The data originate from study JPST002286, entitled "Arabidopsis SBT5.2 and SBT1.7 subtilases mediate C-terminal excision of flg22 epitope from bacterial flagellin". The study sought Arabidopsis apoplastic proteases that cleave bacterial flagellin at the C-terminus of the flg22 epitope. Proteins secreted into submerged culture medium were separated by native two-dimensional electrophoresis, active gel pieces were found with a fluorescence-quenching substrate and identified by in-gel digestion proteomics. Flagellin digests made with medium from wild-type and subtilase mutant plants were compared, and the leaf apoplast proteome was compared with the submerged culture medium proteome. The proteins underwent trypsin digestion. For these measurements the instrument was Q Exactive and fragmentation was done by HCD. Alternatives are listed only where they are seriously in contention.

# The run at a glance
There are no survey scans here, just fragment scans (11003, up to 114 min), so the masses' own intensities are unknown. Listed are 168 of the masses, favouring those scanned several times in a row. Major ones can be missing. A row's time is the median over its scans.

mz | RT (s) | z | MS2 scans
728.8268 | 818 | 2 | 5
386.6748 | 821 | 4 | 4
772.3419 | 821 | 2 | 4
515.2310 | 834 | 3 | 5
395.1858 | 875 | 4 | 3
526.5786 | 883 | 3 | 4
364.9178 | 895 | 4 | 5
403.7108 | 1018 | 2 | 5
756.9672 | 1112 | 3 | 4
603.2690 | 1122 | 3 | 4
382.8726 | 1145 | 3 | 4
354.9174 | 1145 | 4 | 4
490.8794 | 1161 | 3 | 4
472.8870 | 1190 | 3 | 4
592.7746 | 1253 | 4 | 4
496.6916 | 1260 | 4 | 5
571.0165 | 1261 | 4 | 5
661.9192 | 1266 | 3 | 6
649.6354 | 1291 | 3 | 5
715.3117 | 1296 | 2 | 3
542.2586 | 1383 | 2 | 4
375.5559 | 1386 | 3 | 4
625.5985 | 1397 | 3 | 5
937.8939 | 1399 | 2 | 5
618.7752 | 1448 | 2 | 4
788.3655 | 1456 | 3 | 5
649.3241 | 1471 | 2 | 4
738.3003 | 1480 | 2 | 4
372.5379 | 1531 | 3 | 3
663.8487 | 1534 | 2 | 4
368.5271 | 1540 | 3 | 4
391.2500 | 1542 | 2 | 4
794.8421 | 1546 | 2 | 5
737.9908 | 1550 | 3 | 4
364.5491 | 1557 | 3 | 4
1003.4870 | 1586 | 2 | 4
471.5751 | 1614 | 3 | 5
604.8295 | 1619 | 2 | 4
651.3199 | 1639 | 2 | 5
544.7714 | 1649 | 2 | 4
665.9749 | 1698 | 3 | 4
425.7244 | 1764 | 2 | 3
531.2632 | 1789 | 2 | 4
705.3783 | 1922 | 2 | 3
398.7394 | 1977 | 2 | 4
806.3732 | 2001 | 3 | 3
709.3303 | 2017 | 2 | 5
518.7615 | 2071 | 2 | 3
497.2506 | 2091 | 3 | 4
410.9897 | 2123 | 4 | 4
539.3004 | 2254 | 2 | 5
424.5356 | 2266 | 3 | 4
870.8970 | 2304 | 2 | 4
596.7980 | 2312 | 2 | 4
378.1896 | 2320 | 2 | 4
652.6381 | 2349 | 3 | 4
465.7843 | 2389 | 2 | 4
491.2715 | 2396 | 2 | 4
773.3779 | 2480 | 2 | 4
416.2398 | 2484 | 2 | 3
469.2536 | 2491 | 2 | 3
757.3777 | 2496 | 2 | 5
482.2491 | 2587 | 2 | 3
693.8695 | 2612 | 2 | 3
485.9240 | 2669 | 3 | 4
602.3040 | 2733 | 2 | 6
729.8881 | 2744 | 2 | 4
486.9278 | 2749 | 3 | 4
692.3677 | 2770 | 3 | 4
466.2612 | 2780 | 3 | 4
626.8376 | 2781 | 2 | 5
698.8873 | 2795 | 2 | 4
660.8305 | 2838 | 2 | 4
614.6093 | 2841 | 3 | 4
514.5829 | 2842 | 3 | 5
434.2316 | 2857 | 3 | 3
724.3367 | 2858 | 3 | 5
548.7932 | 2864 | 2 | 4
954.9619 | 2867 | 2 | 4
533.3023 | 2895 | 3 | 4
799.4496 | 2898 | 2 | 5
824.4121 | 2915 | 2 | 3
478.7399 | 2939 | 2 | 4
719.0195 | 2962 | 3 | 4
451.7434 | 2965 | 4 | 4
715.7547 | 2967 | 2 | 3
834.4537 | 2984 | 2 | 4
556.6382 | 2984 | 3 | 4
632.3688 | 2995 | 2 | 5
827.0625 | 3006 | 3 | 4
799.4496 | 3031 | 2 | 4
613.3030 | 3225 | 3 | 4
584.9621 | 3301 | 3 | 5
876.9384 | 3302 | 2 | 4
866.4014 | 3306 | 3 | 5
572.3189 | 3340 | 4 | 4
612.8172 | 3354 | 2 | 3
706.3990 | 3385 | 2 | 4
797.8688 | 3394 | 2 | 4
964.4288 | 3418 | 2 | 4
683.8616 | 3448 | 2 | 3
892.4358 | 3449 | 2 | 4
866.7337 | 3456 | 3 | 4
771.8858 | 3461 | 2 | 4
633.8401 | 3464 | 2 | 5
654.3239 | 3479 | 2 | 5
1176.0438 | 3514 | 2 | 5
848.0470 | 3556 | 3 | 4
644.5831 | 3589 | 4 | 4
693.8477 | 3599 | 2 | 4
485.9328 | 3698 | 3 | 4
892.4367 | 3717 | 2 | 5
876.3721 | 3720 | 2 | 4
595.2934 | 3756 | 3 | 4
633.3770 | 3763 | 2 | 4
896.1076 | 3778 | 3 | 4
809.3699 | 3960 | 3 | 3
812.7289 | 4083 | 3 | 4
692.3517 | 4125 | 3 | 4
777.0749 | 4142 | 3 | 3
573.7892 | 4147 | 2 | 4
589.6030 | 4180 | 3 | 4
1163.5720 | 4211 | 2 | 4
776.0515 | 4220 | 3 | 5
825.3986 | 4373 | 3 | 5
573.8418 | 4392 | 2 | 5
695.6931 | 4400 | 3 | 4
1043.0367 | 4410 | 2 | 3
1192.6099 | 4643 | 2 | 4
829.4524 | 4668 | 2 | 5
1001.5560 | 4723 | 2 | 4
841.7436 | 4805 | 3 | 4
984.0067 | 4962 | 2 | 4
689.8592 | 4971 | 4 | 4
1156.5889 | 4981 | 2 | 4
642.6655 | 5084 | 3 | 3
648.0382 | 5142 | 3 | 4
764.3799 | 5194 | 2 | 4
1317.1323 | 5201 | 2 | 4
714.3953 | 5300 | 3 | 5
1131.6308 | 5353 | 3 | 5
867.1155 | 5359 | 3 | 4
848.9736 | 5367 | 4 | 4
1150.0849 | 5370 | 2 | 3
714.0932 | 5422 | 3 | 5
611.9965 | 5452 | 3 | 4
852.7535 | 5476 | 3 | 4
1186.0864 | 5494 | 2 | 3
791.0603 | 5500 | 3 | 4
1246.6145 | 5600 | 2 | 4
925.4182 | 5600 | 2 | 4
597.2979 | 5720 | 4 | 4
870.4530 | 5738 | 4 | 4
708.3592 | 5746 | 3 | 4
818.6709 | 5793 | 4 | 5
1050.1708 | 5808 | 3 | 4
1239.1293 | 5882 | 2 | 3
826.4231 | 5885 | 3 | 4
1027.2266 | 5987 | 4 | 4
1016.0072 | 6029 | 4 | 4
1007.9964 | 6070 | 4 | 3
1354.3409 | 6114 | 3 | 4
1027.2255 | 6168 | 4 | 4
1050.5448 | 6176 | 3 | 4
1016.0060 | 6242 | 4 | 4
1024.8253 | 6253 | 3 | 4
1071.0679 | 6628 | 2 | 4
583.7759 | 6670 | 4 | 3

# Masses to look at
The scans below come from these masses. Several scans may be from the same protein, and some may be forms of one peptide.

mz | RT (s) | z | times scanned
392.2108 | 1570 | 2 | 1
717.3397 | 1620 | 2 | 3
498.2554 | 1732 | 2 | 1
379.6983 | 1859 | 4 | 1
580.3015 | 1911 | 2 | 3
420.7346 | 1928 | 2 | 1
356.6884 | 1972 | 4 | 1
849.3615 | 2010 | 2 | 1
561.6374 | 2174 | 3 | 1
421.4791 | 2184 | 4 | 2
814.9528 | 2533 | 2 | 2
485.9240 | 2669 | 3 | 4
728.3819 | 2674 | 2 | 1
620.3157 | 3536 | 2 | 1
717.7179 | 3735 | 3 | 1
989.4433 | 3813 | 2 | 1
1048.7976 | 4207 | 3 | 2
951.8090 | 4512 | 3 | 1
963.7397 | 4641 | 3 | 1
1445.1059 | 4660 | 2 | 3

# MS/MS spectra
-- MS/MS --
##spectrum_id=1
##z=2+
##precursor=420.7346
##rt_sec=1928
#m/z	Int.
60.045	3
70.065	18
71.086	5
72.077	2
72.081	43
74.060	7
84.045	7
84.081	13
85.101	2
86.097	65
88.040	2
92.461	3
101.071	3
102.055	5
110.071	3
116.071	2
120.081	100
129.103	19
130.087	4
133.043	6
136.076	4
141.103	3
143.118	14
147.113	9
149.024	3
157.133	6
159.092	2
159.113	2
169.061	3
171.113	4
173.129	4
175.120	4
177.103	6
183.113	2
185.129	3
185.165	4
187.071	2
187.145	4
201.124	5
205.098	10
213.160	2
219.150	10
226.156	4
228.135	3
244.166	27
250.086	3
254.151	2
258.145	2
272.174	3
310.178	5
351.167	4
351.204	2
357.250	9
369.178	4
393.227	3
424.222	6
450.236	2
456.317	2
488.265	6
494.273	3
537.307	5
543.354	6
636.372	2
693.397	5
Shortlist:
* FGVINYK	99%
Protein: Beta-glucosidase 46 (BGLU46, O80690, Arabidopsis thaliana)
Explained peaks:
  72.081 Imm-V
  84.081 Imm-K-NH3
  86.097 Imm-L/I
  120.081 Imm-F
  129.103 y1-H2O
  130.087 y1-NH3
  136.076 Imm-Y
  147.113 y1
  177.103 a2
  185.165 int VI-CO
  205.098 b2
  213.160 int VI
  228.135 int IN
  310.178 y2
  424.222 y3
  537.307 y4
  636.372 y5
  693.397 y6

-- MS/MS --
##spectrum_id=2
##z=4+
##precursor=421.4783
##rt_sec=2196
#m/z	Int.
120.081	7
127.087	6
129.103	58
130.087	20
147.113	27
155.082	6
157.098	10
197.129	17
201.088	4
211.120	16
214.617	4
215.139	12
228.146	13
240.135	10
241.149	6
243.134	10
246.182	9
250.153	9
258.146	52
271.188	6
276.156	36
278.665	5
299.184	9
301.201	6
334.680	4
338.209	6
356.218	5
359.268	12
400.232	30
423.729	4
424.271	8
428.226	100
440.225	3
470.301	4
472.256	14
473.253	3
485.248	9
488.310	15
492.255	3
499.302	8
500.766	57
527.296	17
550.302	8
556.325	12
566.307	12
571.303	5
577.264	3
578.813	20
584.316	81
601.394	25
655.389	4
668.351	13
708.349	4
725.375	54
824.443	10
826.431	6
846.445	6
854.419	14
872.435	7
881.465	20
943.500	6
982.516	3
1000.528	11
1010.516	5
Shortlist:
* ARAEVGVGPLRWDEK	99%
Protein: Pathogenesis-related protein 1 (ATCAPE3, O81888, Arabidopsis thaliana)
Explained peaks:
  127.087 int GP-CO
  129.103 y1-H2O
  130.087 y1-NH3
  147.113 y1
  155.082 int GP
  157.098 int VG
  201.088 int AE
  211.120 b2-NH3
  214.617 b4^2+
  228.146 b2
  258.146 y2-H2O
  271.188 a3
  276.156 y2
  299.184 b3
  400.232 a4
  423.729 y6^2+
  424.271 int GPLR
  428.226 b4
  472.256 y7^2+
  492.255 y8-NH3^2+
  499.302 a5
  500.766 y8^2+
  527.296 b5
  550.302 y9^2+
  556.325 a6
  566.307 b6-H2O
  571.303 int LRWD
  577.264 y4
  578.813 y10^2+
  584.316 b6
  668.351 int PLRWD
  846.445 y6
  943.500 y7
  982.516 y8-H2O
  1000.528 y8

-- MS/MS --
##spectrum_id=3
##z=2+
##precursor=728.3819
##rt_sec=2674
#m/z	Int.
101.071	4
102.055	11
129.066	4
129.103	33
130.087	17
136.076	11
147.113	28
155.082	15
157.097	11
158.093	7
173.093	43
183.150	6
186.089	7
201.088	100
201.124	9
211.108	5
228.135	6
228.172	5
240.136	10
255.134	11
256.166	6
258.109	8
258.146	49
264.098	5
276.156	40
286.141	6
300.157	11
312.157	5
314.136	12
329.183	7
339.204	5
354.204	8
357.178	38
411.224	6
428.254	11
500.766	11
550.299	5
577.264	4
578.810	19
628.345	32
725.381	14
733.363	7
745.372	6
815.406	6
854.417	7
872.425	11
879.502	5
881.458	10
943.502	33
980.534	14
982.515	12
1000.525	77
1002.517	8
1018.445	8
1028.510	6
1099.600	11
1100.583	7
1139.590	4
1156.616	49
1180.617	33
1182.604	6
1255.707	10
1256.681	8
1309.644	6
Against scan 2, this peptide measures about 227.13 Da lighter. The peaks in common include scan 2's y1, y2, y4, y7, y8, y8^2+, y9^2+ and y10^2+. Shifted by that mass: scan 2's b4 to 201.088 (b2 here), b5 to 300.157 (b3 here), b6 to 357.178 (b4 here).
Shortlist:
* AEVGVGPLRWDEK	99%
Protein: Pathogenesis-related protein 1 (ATCAPE3, O81888, Arabidopsis thaliana)
Explained peaks:
  102.055 Imm-E
  129.103 y1-H2O
  130.087 y1-NH3
  147.113 y1
  155.082 int GP
  157.097 int VG
  173.093 a2
  201.088 b2
  256.166 int VGV
  258.146 y2-H2O
  276.156 y2
  286.141 int EVG
  300.157 b3
  329.183 a4
  357.178 b4
  500.766 y8^2+
  550.299 y9^2+
  577.264 y4
  578.810 y10^2+
  628.345 y11^2+
  733.363 y5
  879.502 b9
  943.502 y7
  982.515 y8-H2O
  1000.525 y8
  1099.600 y9
  1139.590 y10-NH3
  1156.616 y10
  1180.617 b11

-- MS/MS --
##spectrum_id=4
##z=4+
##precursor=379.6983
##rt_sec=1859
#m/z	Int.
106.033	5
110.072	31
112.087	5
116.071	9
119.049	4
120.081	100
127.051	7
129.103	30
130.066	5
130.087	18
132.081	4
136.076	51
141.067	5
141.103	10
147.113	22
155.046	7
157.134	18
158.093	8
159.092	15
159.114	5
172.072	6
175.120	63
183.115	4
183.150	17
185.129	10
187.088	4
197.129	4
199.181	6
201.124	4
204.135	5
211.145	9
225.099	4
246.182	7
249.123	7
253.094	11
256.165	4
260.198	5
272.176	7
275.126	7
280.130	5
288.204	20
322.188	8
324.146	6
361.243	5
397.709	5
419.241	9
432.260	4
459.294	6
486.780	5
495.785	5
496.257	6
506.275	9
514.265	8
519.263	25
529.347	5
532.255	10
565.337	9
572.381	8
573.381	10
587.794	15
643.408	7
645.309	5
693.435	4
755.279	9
Shortlist:
* LIDHPRYDSPFR	99%
Protein: Prolyl endopeptidase (At1g76140, F4I2A0, Arabidopsis thaliana)
Explained peaks:
  110.072 Imm-H
  112.087 Imm-R-NH3
  120.081 Imm-F
  136.076 Imm-Y
  158.093 y1-NH3
  175.120 y1
  199.181 a2
  225.099 int DH-CO
  253.094 int DH
  322.188 y2
  419.241 y3
  506.275 y4
  519.263 y8^2+
  532.255 int PRYD
  587.794 y9^2+
  645.309 y10^2+

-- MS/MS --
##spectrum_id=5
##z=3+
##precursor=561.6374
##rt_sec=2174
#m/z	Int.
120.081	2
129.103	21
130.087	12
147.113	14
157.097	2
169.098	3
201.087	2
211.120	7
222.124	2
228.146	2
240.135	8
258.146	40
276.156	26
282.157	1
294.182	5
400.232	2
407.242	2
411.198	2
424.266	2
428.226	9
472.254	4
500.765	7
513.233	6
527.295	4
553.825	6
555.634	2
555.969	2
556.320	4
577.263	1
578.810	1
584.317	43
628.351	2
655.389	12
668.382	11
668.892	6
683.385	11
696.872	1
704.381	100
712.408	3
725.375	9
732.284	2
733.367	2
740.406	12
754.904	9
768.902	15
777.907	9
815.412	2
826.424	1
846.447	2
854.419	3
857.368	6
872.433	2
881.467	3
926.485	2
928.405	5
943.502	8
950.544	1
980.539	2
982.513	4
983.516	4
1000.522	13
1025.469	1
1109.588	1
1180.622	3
The same neutral mass as scan 2, at another charge and at about the same time. Shared peaks include that scan's y2, y4, y6, y7, y7^2+, y8, y8^2+ and y10^2+.
Shortlist:
* ARAEVGVGPLRWDEK	99%
Protein: Pathogenesis-related protein 1 (ATCAPE3, O81888, Arabidopsis thaliana)
Explained peaks:
  129.103 y1-H2O
  130.087 y1-NH3
  147.113 y1
  157.097 int VG
  201.087 int AE
  211.120 b2-NH3
  228.146 b2
  258.146 y2-H2O
  276.156 y2
  282.157 b3-NH3
  400.232 a4
  411.198 b4-NH3
  424.266 int GPLR
  428.226 b4
  472.254 y7^2+
  500.765 y8^2+
  527.295 b5
  553.825 b11^2+
  555.634 p-H2O^3+
  555.969 p-H2O^3+ iso1
  556.320 a6
  577.263 y4
  578.810 y10^2+
  584.317 b6
  628.351 y11^2+
  655.389 a7
  683.385 b7
  704.381 b13^2+
  712.408 a8
  733.367 y5
  740.406 b8
  768.902 b14^2+
  846.447 y6
  943.502 y7
  950.544 b10
  982.513 y8-H2O
  983.516 y8-H2O iso1
  1000.522 y8

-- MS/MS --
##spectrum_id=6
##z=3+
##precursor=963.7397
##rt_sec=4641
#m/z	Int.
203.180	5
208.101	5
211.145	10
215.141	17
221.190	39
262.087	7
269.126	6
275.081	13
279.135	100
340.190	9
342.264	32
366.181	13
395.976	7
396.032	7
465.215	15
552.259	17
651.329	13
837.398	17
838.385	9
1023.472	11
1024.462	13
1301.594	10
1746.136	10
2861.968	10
Shortlist:
* C(+57.02)NNGQTFITC(+57.02)NYDPPGNWVGEWPY	60%
Protein: Pathogenesis-related protein 1 (ATCAPE3, O81888, Arabidopsis thaliana), if the peptide is right
Explained peaks:
  269.126 int PGN
  275.081 b2
  279.135 y2
  465.215 y3
  552.259 int PPGNW
  651.329 int PPGNWV
  1301.594 y11

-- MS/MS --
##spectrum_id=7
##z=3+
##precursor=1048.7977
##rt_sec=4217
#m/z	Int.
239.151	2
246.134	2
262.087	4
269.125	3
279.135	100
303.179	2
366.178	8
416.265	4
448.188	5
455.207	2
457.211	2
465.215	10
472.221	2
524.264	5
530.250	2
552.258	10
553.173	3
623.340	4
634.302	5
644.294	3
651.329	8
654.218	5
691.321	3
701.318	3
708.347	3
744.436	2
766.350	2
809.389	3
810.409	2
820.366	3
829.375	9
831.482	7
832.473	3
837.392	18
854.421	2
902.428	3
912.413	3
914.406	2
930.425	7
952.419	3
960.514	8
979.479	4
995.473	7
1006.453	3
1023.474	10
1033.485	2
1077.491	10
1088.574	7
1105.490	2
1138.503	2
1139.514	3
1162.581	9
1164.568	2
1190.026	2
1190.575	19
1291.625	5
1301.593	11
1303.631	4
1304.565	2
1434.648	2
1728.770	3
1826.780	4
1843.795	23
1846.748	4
Shortlist:
* VRC(+57.02)NNGQTFITC(+57.02)NYDPPGNWVGEWPY	90%
Protein: Pathogenesis-related protein 1 (ATCAPE3, O81888, Arabidopsis thaliana)
Explained peaks:
  239.151 b2-NH3
  262.087 int TC(+57.02)
  269.125 int PGN
  279.135 y2
  366.178 int PPGN
  455.207 int PGNW
  465.215 y3
  472.221 int WVGE
  530.250 b4
  552.258 int PPGNW
  553.173 int C(+57.02)NYD
  644.294 b5
  651.329 int PPGNWV
  701.318 b6
  829.375 b7
  902.428 a8
  912.413 b8-H2O
  930.425 b8
  1077.491 b9
  1162.581 a10
  1190.575 b10
  1291.625 b11
  1301.593 y11
  1728.770 b14
  1843.795 b15

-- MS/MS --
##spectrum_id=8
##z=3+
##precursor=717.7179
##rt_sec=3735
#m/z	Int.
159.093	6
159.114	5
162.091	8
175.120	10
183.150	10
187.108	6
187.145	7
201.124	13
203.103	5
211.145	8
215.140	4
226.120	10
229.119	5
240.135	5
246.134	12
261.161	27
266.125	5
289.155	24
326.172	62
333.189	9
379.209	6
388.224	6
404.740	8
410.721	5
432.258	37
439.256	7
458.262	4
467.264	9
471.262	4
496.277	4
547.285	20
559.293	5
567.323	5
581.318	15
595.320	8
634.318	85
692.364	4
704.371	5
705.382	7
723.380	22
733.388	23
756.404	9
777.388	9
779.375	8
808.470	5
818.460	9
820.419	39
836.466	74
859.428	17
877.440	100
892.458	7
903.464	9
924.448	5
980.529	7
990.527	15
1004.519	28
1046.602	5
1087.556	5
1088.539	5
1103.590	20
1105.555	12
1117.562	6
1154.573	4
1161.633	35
Shortlist:
* SGSLLHQLPLDIGSVSDVSAR	99%
Protein: Prolyl endopeptidase (At1g76140, F4I2A0, Arabidopsis thaliana)
Explained peaks:
  159.114 int SV-CO
  175.120 y1
  183.150 int LP-CO
  187.108 int SV
  201.124 int SL
  211.145 int LP
  229.119 int LD
  266.125 int HQ
  326.172 int PLD
  333.189 y3
  379.209 int LHQ
  432.258 y4
  439.256 int LPLD
  458.262 b5
  467.264 b9^2+
  496.277 int PLDIG
  547.285 y5
  567.323 a6
  581.318 b11^2+
  595.320 b6
  634.318 y6
  723.380 b7
  733.388 y7
  808.470 a8
  818.460 b8-H2O
  820.419 y8
  836.466 b8
  859.428 y9-H2O
  877.440 y9
  990.527 y10
  1046.602 b10
  1105.555 y11
  1161.633 b11

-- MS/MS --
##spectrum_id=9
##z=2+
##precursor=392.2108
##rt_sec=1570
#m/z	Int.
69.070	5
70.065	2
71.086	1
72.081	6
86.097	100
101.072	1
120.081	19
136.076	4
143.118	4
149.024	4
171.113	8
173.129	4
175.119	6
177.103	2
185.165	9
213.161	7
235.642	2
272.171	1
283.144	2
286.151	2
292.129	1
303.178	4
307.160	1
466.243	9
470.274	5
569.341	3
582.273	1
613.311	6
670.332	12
Shortlist:
* LGYAGFR	85%
Protein: Glucans biosynthesis protein G (opgG, Q87UY0, Pseudomonas syringae)
Explained peaks:
  86.097 Imm-L/I
  120.081 Imm-F
  136.076 Imm-Y
  143.118 a2
  171.113 b2
  175.119 y1
  292.129 int GYA
  307.160 y5^2+
  613.311 y5
  670.332 y6

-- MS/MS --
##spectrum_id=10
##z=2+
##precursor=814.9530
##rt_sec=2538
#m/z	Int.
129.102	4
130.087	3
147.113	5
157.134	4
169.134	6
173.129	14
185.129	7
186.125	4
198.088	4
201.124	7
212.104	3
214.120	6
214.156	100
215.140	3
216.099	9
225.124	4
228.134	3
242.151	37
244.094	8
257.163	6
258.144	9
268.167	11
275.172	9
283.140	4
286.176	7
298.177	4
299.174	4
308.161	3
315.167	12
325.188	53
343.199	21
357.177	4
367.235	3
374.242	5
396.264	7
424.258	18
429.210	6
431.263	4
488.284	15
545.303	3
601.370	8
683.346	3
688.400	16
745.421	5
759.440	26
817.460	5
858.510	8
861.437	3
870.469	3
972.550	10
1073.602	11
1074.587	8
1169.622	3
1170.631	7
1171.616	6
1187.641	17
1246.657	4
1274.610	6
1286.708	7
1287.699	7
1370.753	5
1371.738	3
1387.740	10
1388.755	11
Shortlist:
* EKLNASQLELEQVK	60%
* EKLANSQLELEQVK	30%
The peaks leave doubt about the order of one residue pair.
Protein: WEB family protein At3g02930, chloroplastic-like (LOC104245407, A0A1U7YBI2, Nicotiana sylvestris), if the peptide is right
Explained peaks, assuming the first:
  129.102 y1-H2O
  130.087 y1-NH3
  147.113 y1
  258.144 b2
  374.242 y3
  683.346 b12-H2O^2+
  745.421 y6
  858.510 y7
  1073.602 y9
  1371.738 y12

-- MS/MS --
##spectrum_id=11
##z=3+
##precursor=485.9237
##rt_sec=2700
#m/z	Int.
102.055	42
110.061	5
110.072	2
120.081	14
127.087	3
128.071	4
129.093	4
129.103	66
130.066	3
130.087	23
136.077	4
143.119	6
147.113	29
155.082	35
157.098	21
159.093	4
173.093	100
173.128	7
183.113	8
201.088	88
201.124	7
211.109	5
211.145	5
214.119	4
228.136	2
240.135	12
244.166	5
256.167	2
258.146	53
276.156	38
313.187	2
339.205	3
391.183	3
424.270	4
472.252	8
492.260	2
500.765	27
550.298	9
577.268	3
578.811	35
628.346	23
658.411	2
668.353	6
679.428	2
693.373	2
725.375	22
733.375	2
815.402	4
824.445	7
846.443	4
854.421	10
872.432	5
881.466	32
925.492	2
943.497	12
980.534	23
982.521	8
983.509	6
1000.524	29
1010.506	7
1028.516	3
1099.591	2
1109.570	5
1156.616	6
Same neutral mass as scan 3, in a different charge state and at about the same time. Shared peaks include that scan's y7, y8, y8^2+, y9, y9^2+, y10, y10^2+ and y11^2+.
Shortlist:
* AEVGVGPLRWDEK	99%
Protein: Pathogenesis-related protein 1 (ATCAPE3, O81888, Arabidopsis thaliana)
Explained peaks:
  102.055 Imm-E
  127.087 int GP-CO
  129.103 y1-H2O
  130.066 y2-NH3^2+
  130.087 y1-NH3
  147.113 y1
  155.082 int GP
  157.098 int VG
  159.093 Imm-W
  173.093 a2
  201.088 b2
  211.145 int PL
  214.119 int GVG
  256.167 int VGV
  258.146 y2-H2O
  276.156 y2
  313.187 int VGVG
  391.183 y3
  424.270 int GPLR
  472.252 y7^2+
  500.765 y8^2+
  550.298 y9^2+
  577.268 y4
  578.811 y10^2+
  628.346 y11^2+
  668.353 int PLRWD
  846.443 y6
  925.492 y7-H2O
  943.497 y7
  982.521 y8-H2O
  1000.524 y8
  1099.591 y9
  1156.616 y10

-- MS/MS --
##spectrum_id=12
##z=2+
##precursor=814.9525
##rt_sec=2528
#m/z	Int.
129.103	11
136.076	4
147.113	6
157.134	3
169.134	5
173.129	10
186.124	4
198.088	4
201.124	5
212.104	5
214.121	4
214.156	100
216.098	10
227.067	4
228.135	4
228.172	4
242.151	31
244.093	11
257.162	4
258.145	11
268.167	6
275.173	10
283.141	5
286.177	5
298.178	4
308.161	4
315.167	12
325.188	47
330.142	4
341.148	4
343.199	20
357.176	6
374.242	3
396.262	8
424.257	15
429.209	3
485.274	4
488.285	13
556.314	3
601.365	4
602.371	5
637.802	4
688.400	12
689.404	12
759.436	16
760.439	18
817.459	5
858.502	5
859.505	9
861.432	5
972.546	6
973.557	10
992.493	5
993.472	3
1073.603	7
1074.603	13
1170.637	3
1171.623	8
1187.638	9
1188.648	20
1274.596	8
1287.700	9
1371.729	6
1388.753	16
Shortlist:
* EKLNASQLELEQVK	90%
Protein: WEB family protein At3g02930, chloroplastic-like (LOC104245407, A0A1U7YBI2, Nicotiana sylvestris)
Explained peaks:
  129.103 y1-H2O
  147.113 y1
  228.172 y2-H2O
  258.145 b2
  374.242 y3
  485.274 b4
  556.314 b5
  858.502 y7
  1073.603 y9
  1371.729 y12

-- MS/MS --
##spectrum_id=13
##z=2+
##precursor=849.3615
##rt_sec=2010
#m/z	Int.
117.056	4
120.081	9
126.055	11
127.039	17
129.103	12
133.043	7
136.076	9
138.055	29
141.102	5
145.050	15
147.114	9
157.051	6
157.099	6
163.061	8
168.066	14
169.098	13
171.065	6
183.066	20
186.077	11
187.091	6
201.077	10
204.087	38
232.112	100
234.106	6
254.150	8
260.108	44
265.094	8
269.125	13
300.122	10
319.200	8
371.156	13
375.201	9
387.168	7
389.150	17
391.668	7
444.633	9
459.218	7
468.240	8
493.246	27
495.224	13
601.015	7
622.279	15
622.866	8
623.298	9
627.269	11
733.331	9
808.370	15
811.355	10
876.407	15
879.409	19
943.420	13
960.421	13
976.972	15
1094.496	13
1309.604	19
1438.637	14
Shortlist:
* C(+57.02)VETNTNAWESC(+57.02)VK	90%
Protein: hypothetical protein (AT9943_LOCUS15424, A0A7G2EXL0, Arabidopsis thaliana)
Explained peaks:
  129.103 y1-H2O
  133.043 a1
  147.114 y1
  232.112 a2
  260.108 b2
  387.168 int AWE
  389.150 b3
  493.246 y4
  808.370 y6
  879.409 y7
  1094.496 y9
  1309.604 y11
  1438.637 y12

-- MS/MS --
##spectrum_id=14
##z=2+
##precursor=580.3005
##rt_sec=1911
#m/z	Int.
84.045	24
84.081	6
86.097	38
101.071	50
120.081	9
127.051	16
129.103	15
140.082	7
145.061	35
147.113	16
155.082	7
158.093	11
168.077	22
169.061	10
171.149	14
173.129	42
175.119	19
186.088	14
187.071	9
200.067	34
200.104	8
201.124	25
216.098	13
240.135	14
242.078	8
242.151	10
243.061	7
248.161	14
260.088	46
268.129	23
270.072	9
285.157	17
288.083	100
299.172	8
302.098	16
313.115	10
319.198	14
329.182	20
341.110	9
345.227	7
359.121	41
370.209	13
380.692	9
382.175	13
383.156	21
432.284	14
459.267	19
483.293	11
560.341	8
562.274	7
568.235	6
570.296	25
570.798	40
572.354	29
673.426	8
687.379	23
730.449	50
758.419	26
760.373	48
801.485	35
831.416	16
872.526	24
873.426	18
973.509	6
Shortlist:
* SLQAPTGWSGR	90%
Protein: Thaumatin-like protein (At4g38660, A0A654FWQ7, Arabidopsis thaliana)
Explained peaks:
  84.045 Imm-Q-NH3
  86.097 Imm-L/I
  101.071 Imm-Q
  158.093 y1-NH3
  173.129 a2
  175.119 y1
  201.124 b2
  329.182 b3
  380.692 y7^2+
  562.274 y5
  760.373 y7
  831.416 y8

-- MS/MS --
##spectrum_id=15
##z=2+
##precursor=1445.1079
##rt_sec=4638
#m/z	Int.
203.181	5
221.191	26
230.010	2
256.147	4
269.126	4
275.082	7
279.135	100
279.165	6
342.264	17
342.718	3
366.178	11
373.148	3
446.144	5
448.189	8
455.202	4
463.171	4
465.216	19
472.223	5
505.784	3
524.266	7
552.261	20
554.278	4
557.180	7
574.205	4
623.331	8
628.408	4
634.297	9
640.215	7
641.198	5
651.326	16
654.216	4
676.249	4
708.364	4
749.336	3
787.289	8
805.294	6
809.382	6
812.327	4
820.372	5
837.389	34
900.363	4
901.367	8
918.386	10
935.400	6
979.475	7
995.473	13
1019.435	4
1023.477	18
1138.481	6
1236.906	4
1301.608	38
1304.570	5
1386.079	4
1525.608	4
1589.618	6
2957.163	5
Against scan 7, this peptide measures about 255.17 Da lighter. The peaks in common include scan 7's y2, y3 and y11. Moved by the same mass: that scan's b4 to 275.082 (b2 here), b6 to 446.144 (b4 here), b7 to 574.205 (b5 here), b10 to 935.400 (b8 here).
Shortlist:
* C(+57.02)NNGQTFITC(+57.02)NYDPPGNWVGEWPY	90%
Protein: Pathogenesis-related protein 1 (ATCAPE3, O81888, Arabidopsis thaliana)
Explained peaks:
  269.126 int PGN
  275.082 b2
  279.135 y2
  366.178 int PPGN
  446.144 b4
  455.202 int PGNW
  465.216 y3
  472.223 int WVGE
  552.261 int PPGNW
  554.278 int PGNWV
  557.180 b5-NH3
  574.205 b5
  651.326 int PPGNWV
  805.294 b7-NH3
  918.386 b8-NH3
  935.400 b8
  1019.435 b9-NH3
  1301.608 y11

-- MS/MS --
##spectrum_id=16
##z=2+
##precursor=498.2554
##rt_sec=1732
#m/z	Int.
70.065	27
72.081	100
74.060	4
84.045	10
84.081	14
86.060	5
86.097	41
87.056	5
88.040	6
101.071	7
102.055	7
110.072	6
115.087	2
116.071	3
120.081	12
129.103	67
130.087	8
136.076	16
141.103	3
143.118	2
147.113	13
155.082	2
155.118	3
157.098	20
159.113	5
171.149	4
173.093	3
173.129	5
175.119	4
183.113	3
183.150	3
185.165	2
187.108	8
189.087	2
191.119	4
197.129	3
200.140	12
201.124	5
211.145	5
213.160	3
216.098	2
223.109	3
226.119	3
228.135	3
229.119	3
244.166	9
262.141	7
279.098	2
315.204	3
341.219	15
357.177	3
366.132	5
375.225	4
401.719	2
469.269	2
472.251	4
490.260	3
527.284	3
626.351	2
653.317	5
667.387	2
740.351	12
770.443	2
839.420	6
Shortlist:
* GVVSYDLDK	99%
Protein: hypothetical protein (AT9943_LOCUS164, A0A7G2DN53, Arabidopsis thaliana)
Explained peaks:
  72.081 Imm-V
  84.081 Imm-K-NH3
  86.097 Imm-L/I
  88.040 Imm-D
  129.103 a2
  130.087 y1-NH3
  136.076 Imm-Y
  147.113 y1
  157.098 b2
  159.113 int VS-CO
  187.108 int VS
  201.124 int DL-CO
  229.119 int DL
  262.141 y2
  279.098 int YD
  366.132 int SYD
  375.225 y3
  653.317 y5
  740.351 y6
  839.420 y7
Likely co-fragmented peptide: VQEVEANVVADPPK, charge 3, m/z 498.93; its peaks: b2 228.135, y2 244.166, y3 341.219, b3 357.177, y5 527.284, y6 626.351

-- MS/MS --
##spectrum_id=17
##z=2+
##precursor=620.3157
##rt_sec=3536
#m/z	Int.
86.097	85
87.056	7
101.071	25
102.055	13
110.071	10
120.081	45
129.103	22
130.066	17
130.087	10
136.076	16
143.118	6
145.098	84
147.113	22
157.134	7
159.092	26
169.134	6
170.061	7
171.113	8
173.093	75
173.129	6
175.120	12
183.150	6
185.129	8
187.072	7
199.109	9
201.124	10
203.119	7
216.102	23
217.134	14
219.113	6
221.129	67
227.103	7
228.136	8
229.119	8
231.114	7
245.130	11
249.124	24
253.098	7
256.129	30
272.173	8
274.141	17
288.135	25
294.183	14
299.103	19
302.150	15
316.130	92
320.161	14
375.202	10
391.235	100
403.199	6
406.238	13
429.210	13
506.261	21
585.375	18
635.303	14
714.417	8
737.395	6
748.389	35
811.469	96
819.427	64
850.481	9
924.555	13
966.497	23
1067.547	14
Shortlist:
* TATFALEDPFK	99%
Protein: Stigma-specific STIG1-like protein 2 (At5g55110, Q9FLQ0, Arabidopsis thaliana)
Explained peaks:
  86.097 Imm-L/I
  102.055 Imm-E
  120.081 Imm-F
  129.103 y1-H2O
  130.087 y1-NH3
  145.098 a2
  147.113 y1
  157.134 int AL-CO
  173.093 b2
  185.129 int AL
  217.134 int PF-CO
  219.113 int FA
  221.129 int TF-CO
  231.114 int TF-H2O
  245.130 int PF
  249.124 int TF
  256.129 b3-H2O
  274.141 b3
  294.183 y2
  302.150 int ATF-H2O
  320.161 int ATF
  391.235 y3
  403.199 b4-H2O
  506.261 y4
  635.303 y5
  748.389 y6
  819.427 y7
  966.497 y8
  1067.547 y9
Likely co-fragmented peptide: WEIPETVIPR, charge 2, m/z 620.34; its peaks: y1 175.120, y2 272.173, b2 316.130, y5 585.375, y6 714.417, y7 811.469, y8 924.555

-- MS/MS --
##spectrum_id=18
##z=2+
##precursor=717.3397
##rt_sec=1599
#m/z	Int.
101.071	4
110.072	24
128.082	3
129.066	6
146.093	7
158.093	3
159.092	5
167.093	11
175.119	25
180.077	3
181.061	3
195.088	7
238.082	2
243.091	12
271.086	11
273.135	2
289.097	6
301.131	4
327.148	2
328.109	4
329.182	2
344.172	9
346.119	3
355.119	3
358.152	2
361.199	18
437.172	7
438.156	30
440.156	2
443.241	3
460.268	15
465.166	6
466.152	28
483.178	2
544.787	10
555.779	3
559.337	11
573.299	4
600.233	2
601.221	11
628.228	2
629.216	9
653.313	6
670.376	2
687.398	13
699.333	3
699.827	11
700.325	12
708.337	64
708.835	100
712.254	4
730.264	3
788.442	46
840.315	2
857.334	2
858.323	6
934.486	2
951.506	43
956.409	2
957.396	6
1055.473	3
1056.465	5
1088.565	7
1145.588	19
Shortlist:
* QC(+57.02)GHYTQVVWR	99%
Protein: Pathogenesis-related protein 1 (ATCAPE3, O81888, Arabidopsis thaliana)
Explained peaks:
  101.071 a1
  110.072 Imm-H
  158.093 y1-NH3
  159.092 Imm-W
  167.093 int GH-CO
  175.119 y1
  195.088 int GH
  271.086 b2-H2O
  273.135 int HY-CO
  289.097 b2
  301.131 int HY
  328.109 b3-H2O
  329.182 int TQV
  344.172 y2-NH3
  346.119 b3
  355.119 int C(+57.02)GH
  358.152 int GHY
  361.199 y2
  443.241 y3-NH3
  460.268 y3
  465.166 b4-H2O
  466.152 b4-NH3
  483.178 b4
  544.787 y8^2+
  559.337 y4
  573.299 y9^2+
  628.228 b5-H2O
  629.216 b5-NH3
  653.313 y10^2+
  687.398 y5
  708.337 p-H2O^2+
  708.835 p-NH3^2+
  730.264 b6-NH3
  788.442 y6
  857.334 b7-H2O
  858.323 b7-NH3
  934.486 y7-NH3
  951.506 y7
  956.409 b8-H2O
  957.396 b8-NH3
  1055.473 b9-H2O
  1056.465 b9-NH3
  1088.565 y8
  1145.588 y9

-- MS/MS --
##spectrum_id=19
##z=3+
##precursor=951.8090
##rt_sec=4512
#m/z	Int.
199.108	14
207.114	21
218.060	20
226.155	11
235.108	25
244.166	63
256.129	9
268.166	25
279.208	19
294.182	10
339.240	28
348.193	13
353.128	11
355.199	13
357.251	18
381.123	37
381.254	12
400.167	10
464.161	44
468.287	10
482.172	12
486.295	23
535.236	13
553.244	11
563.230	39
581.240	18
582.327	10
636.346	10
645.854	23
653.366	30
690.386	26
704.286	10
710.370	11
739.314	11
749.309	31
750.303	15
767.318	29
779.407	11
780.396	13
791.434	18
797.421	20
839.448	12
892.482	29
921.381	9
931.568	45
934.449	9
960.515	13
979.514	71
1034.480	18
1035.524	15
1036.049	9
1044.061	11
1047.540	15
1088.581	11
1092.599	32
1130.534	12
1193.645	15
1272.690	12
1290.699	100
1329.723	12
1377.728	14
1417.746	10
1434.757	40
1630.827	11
Shortlist:
* C(+57.02)GYTVWPGILSNAGSPTLSTTGFELPK	99%
Protein: Thaumatin-like protein (At4g38660, A0A654FWQ7, Arabidopsis thaliana)
Explained peaks:
  199.108 int PT
  218.060 b2
  226.155 y2-H2O
  244.166 y2
  268.166 int PGI
  339.240 y3-H2O
  353.128 a3
  357.251 y3
  381.123 b3
  381.254 int PGIL
  464.161 b4-H2O
  468.287 y4-H2O
  482.172 b4
  486.295 y4
  553.244 a5
  563.230 b5-H2O
  581.240 b5
  582.327 int PGILSN
  645.854 y12^2+
  690.386 y6
  749.309 b6-H2O
  767.318 b6
  791.434 y7
  892.482 y8
  979.514 y9
  1034.480 b9
  1044.061 y21^2+
  1092.599 y10
  1193.645 y11
  1272.690 y12-H2O
  1290.699 y12
  1377.728 y13
  1434.757 y14

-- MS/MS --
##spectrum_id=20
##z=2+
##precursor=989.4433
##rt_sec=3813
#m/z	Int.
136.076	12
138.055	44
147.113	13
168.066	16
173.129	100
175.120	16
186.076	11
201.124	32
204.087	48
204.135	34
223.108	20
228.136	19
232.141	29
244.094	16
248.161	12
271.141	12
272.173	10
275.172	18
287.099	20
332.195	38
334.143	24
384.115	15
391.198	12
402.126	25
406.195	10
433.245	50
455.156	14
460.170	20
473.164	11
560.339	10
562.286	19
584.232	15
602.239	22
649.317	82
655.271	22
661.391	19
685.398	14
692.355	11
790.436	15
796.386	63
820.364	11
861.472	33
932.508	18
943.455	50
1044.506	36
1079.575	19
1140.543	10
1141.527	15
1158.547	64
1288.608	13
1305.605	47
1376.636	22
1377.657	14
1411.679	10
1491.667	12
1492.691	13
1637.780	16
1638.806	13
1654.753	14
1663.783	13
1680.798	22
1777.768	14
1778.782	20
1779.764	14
Shortlist:
* TVGGGDDAFNTFFSETGAGK	99%
Protein: Tubulin alpha-2 chain (TUBA2, B9DGT7, Arabidopsis thaliana) (or a close relative)
Explained peaks:
  147.113 y1
  173.129 a2
  201.124 b2
  204.135 y2
  271.141 int VGGG
  275.172 y3
  287.099 int GGGD
  332.195 y4
  334.143 int DAF
  433.245 y5
  562.286 y6
  584.232 b7-H2O
  602.239 b7
  649.317 y7
  655.271 b8-H2O
  796.386 y8
  943.455 y9
  1044.506 y10
  1140.543 y11-H2O
  1141.527 y11-NH3
  1158.547 y11
  1305.605 y12
  1491.667 y14
  1777.768 y18
  1778.782 y18 iso1

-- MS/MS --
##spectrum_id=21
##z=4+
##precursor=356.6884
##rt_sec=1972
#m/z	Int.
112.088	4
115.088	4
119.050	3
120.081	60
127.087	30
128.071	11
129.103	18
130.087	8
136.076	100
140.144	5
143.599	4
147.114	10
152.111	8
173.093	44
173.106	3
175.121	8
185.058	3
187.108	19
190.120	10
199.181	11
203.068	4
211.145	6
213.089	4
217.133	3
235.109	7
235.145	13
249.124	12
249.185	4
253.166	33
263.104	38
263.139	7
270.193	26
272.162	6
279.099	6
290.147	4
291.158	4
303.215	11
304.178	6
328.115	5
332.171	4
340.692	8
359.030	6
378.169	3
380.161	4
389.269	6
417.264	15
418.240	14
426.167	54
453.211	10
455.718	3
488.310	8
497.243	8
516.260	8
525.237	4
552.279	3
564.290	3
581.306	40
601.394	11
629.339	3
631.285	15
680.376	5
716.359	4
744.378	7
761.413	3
Shortlist:
* IRFPDDVYDRK	99%
Protein: non-specific serine/threonine protein kinase (SIF2, A0A1P8AVQ6, Arabidopsis thaliana)
Explained peaks:
  112.088 Imm-R-NH3
  120.081 Imm-F
  127.087 b2-NH3^2+
  129.103 y1-H2O
  130.087 y1-NH3
  136.076 Imm-Y
  143.599 y2-NH3^2+
  147.114 y1
  152.111 y2^2+
  213.089 int PD
  235.145 int VY-CO
  253.166 b2-NH3
  263.139 int VY
  270.193 b2
  279.099 int YD
  291.158 y4^2+
  303.215 y2
  304.178 int RF
  328.115 int PDD
  340.692 y5^2+
  378.169 int DVY
  389.269 a3
  417.264 b3
  418.240 y3
  455.718 y7^2+
  516.260 int RFPD
  581.306 y4
  629.339 b5
  680.376 y5
  744.378 b6

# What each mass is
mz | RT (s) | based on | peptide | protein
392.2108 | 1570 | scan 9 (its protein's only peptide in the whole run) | LGYAGFR | opgG (rests on one peptide)
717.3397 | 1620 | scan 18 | QC(+57.02)GHYTQVVWR | ATCAPE3
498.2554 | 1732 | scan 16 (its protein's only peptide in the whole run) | GVVSYDLDK | hypothetical protein (A0A7G2DN53) (rests on one peptide)
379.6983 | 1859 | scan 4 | LIDHPRYDSPFR | Prolyl endopeptidase (F4I2A0)
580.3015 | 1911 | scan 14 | SLQAPTGWSGR | Thaumatin-like protein (A0A654FWQ7)
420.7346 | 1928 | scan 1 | FGVINYK | BGLU46
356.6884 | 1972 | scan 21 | IRFPDDVYDRK | SIF2
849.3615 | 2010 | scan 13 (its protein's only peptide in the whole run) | C(+57.02)VETNTNAWESC(+57.02)VK | hypothetical protein (A0A7G2EXL0) (rests on one peptide)
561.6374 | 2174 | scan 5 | ARAEVGVGPLRWDEK | ATCAPE3
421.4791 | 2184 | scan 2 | ARAEVGVGPLRWDEK | ATCAPE3
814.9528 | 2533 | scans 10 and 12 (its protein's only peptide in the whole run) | EKLNASQLELEQVK | WEB family protein At3g02930, chloroplastic-like (A0A1U7YBI2) (rests on one peptide)
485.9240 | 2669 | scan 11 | AEVGVGPLRWDEK | ATCAPE3
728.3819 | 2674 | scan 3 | AEVGVGPLRWDEK | ATCAPE3
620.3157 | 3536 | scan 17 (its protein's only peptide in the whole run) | TATFALEDPFK | At5g55110 (rests on one peptide)
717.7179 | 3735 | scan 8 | SGSLLHQLPLDIGSVSDVSAR | Prolyl endopeptidase (F4I2A0)
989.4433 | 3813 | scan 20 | TVGGGDDAFNTFFSETGAGK | TUBA2 (or a close relative)
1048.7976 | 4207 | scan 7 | VRC(+57.02)NNGQTFITC(+57.02)NYDPPGNWVGEWPY | ATCAPE3
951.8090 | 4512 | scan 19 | C(+57.02)GYTVWPGILSNAGSPTLSTTGFELPK | Thaumatin-like protein (A0A654FWQ7)
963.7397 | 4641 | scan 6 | C(+57.02)NNGQTFITC(+57.02)NYDPPGNWVGEWPY (uncertain) | ATCAPE3, if the peptide is right
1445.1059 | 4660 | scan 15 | C(+57.02)NNGQTFITC(+57.02)NYDPPGNWVGEWPY | ATCAPE3

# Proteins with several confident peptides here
- Scans 2, 3, 5, 7, 11, 15 and 18: 5 peptides of Pathogenesis-related protein 1 (ATCAPE3, O81888, Arabidopsis thaliana). These scans cover residues 40-54, 118-128 and 138-163 of its 163 residues. Scan 6 may belong here too.
- Scans 4 and 8: 2 peptides of Prolyl endopeptidase (At1g76140, F4I2A0, Arabidopsis thaliana). These scans cover residues 141-152 and 446-466 of its 795 residues.
- Scans 14 and 19: 2 peptides of Thaumatin-like protein (At4g38660, A0A654FWQ7, Arabidopsis thaliana). These scans cover residues 38-64 and 69-79 of its 345 residues.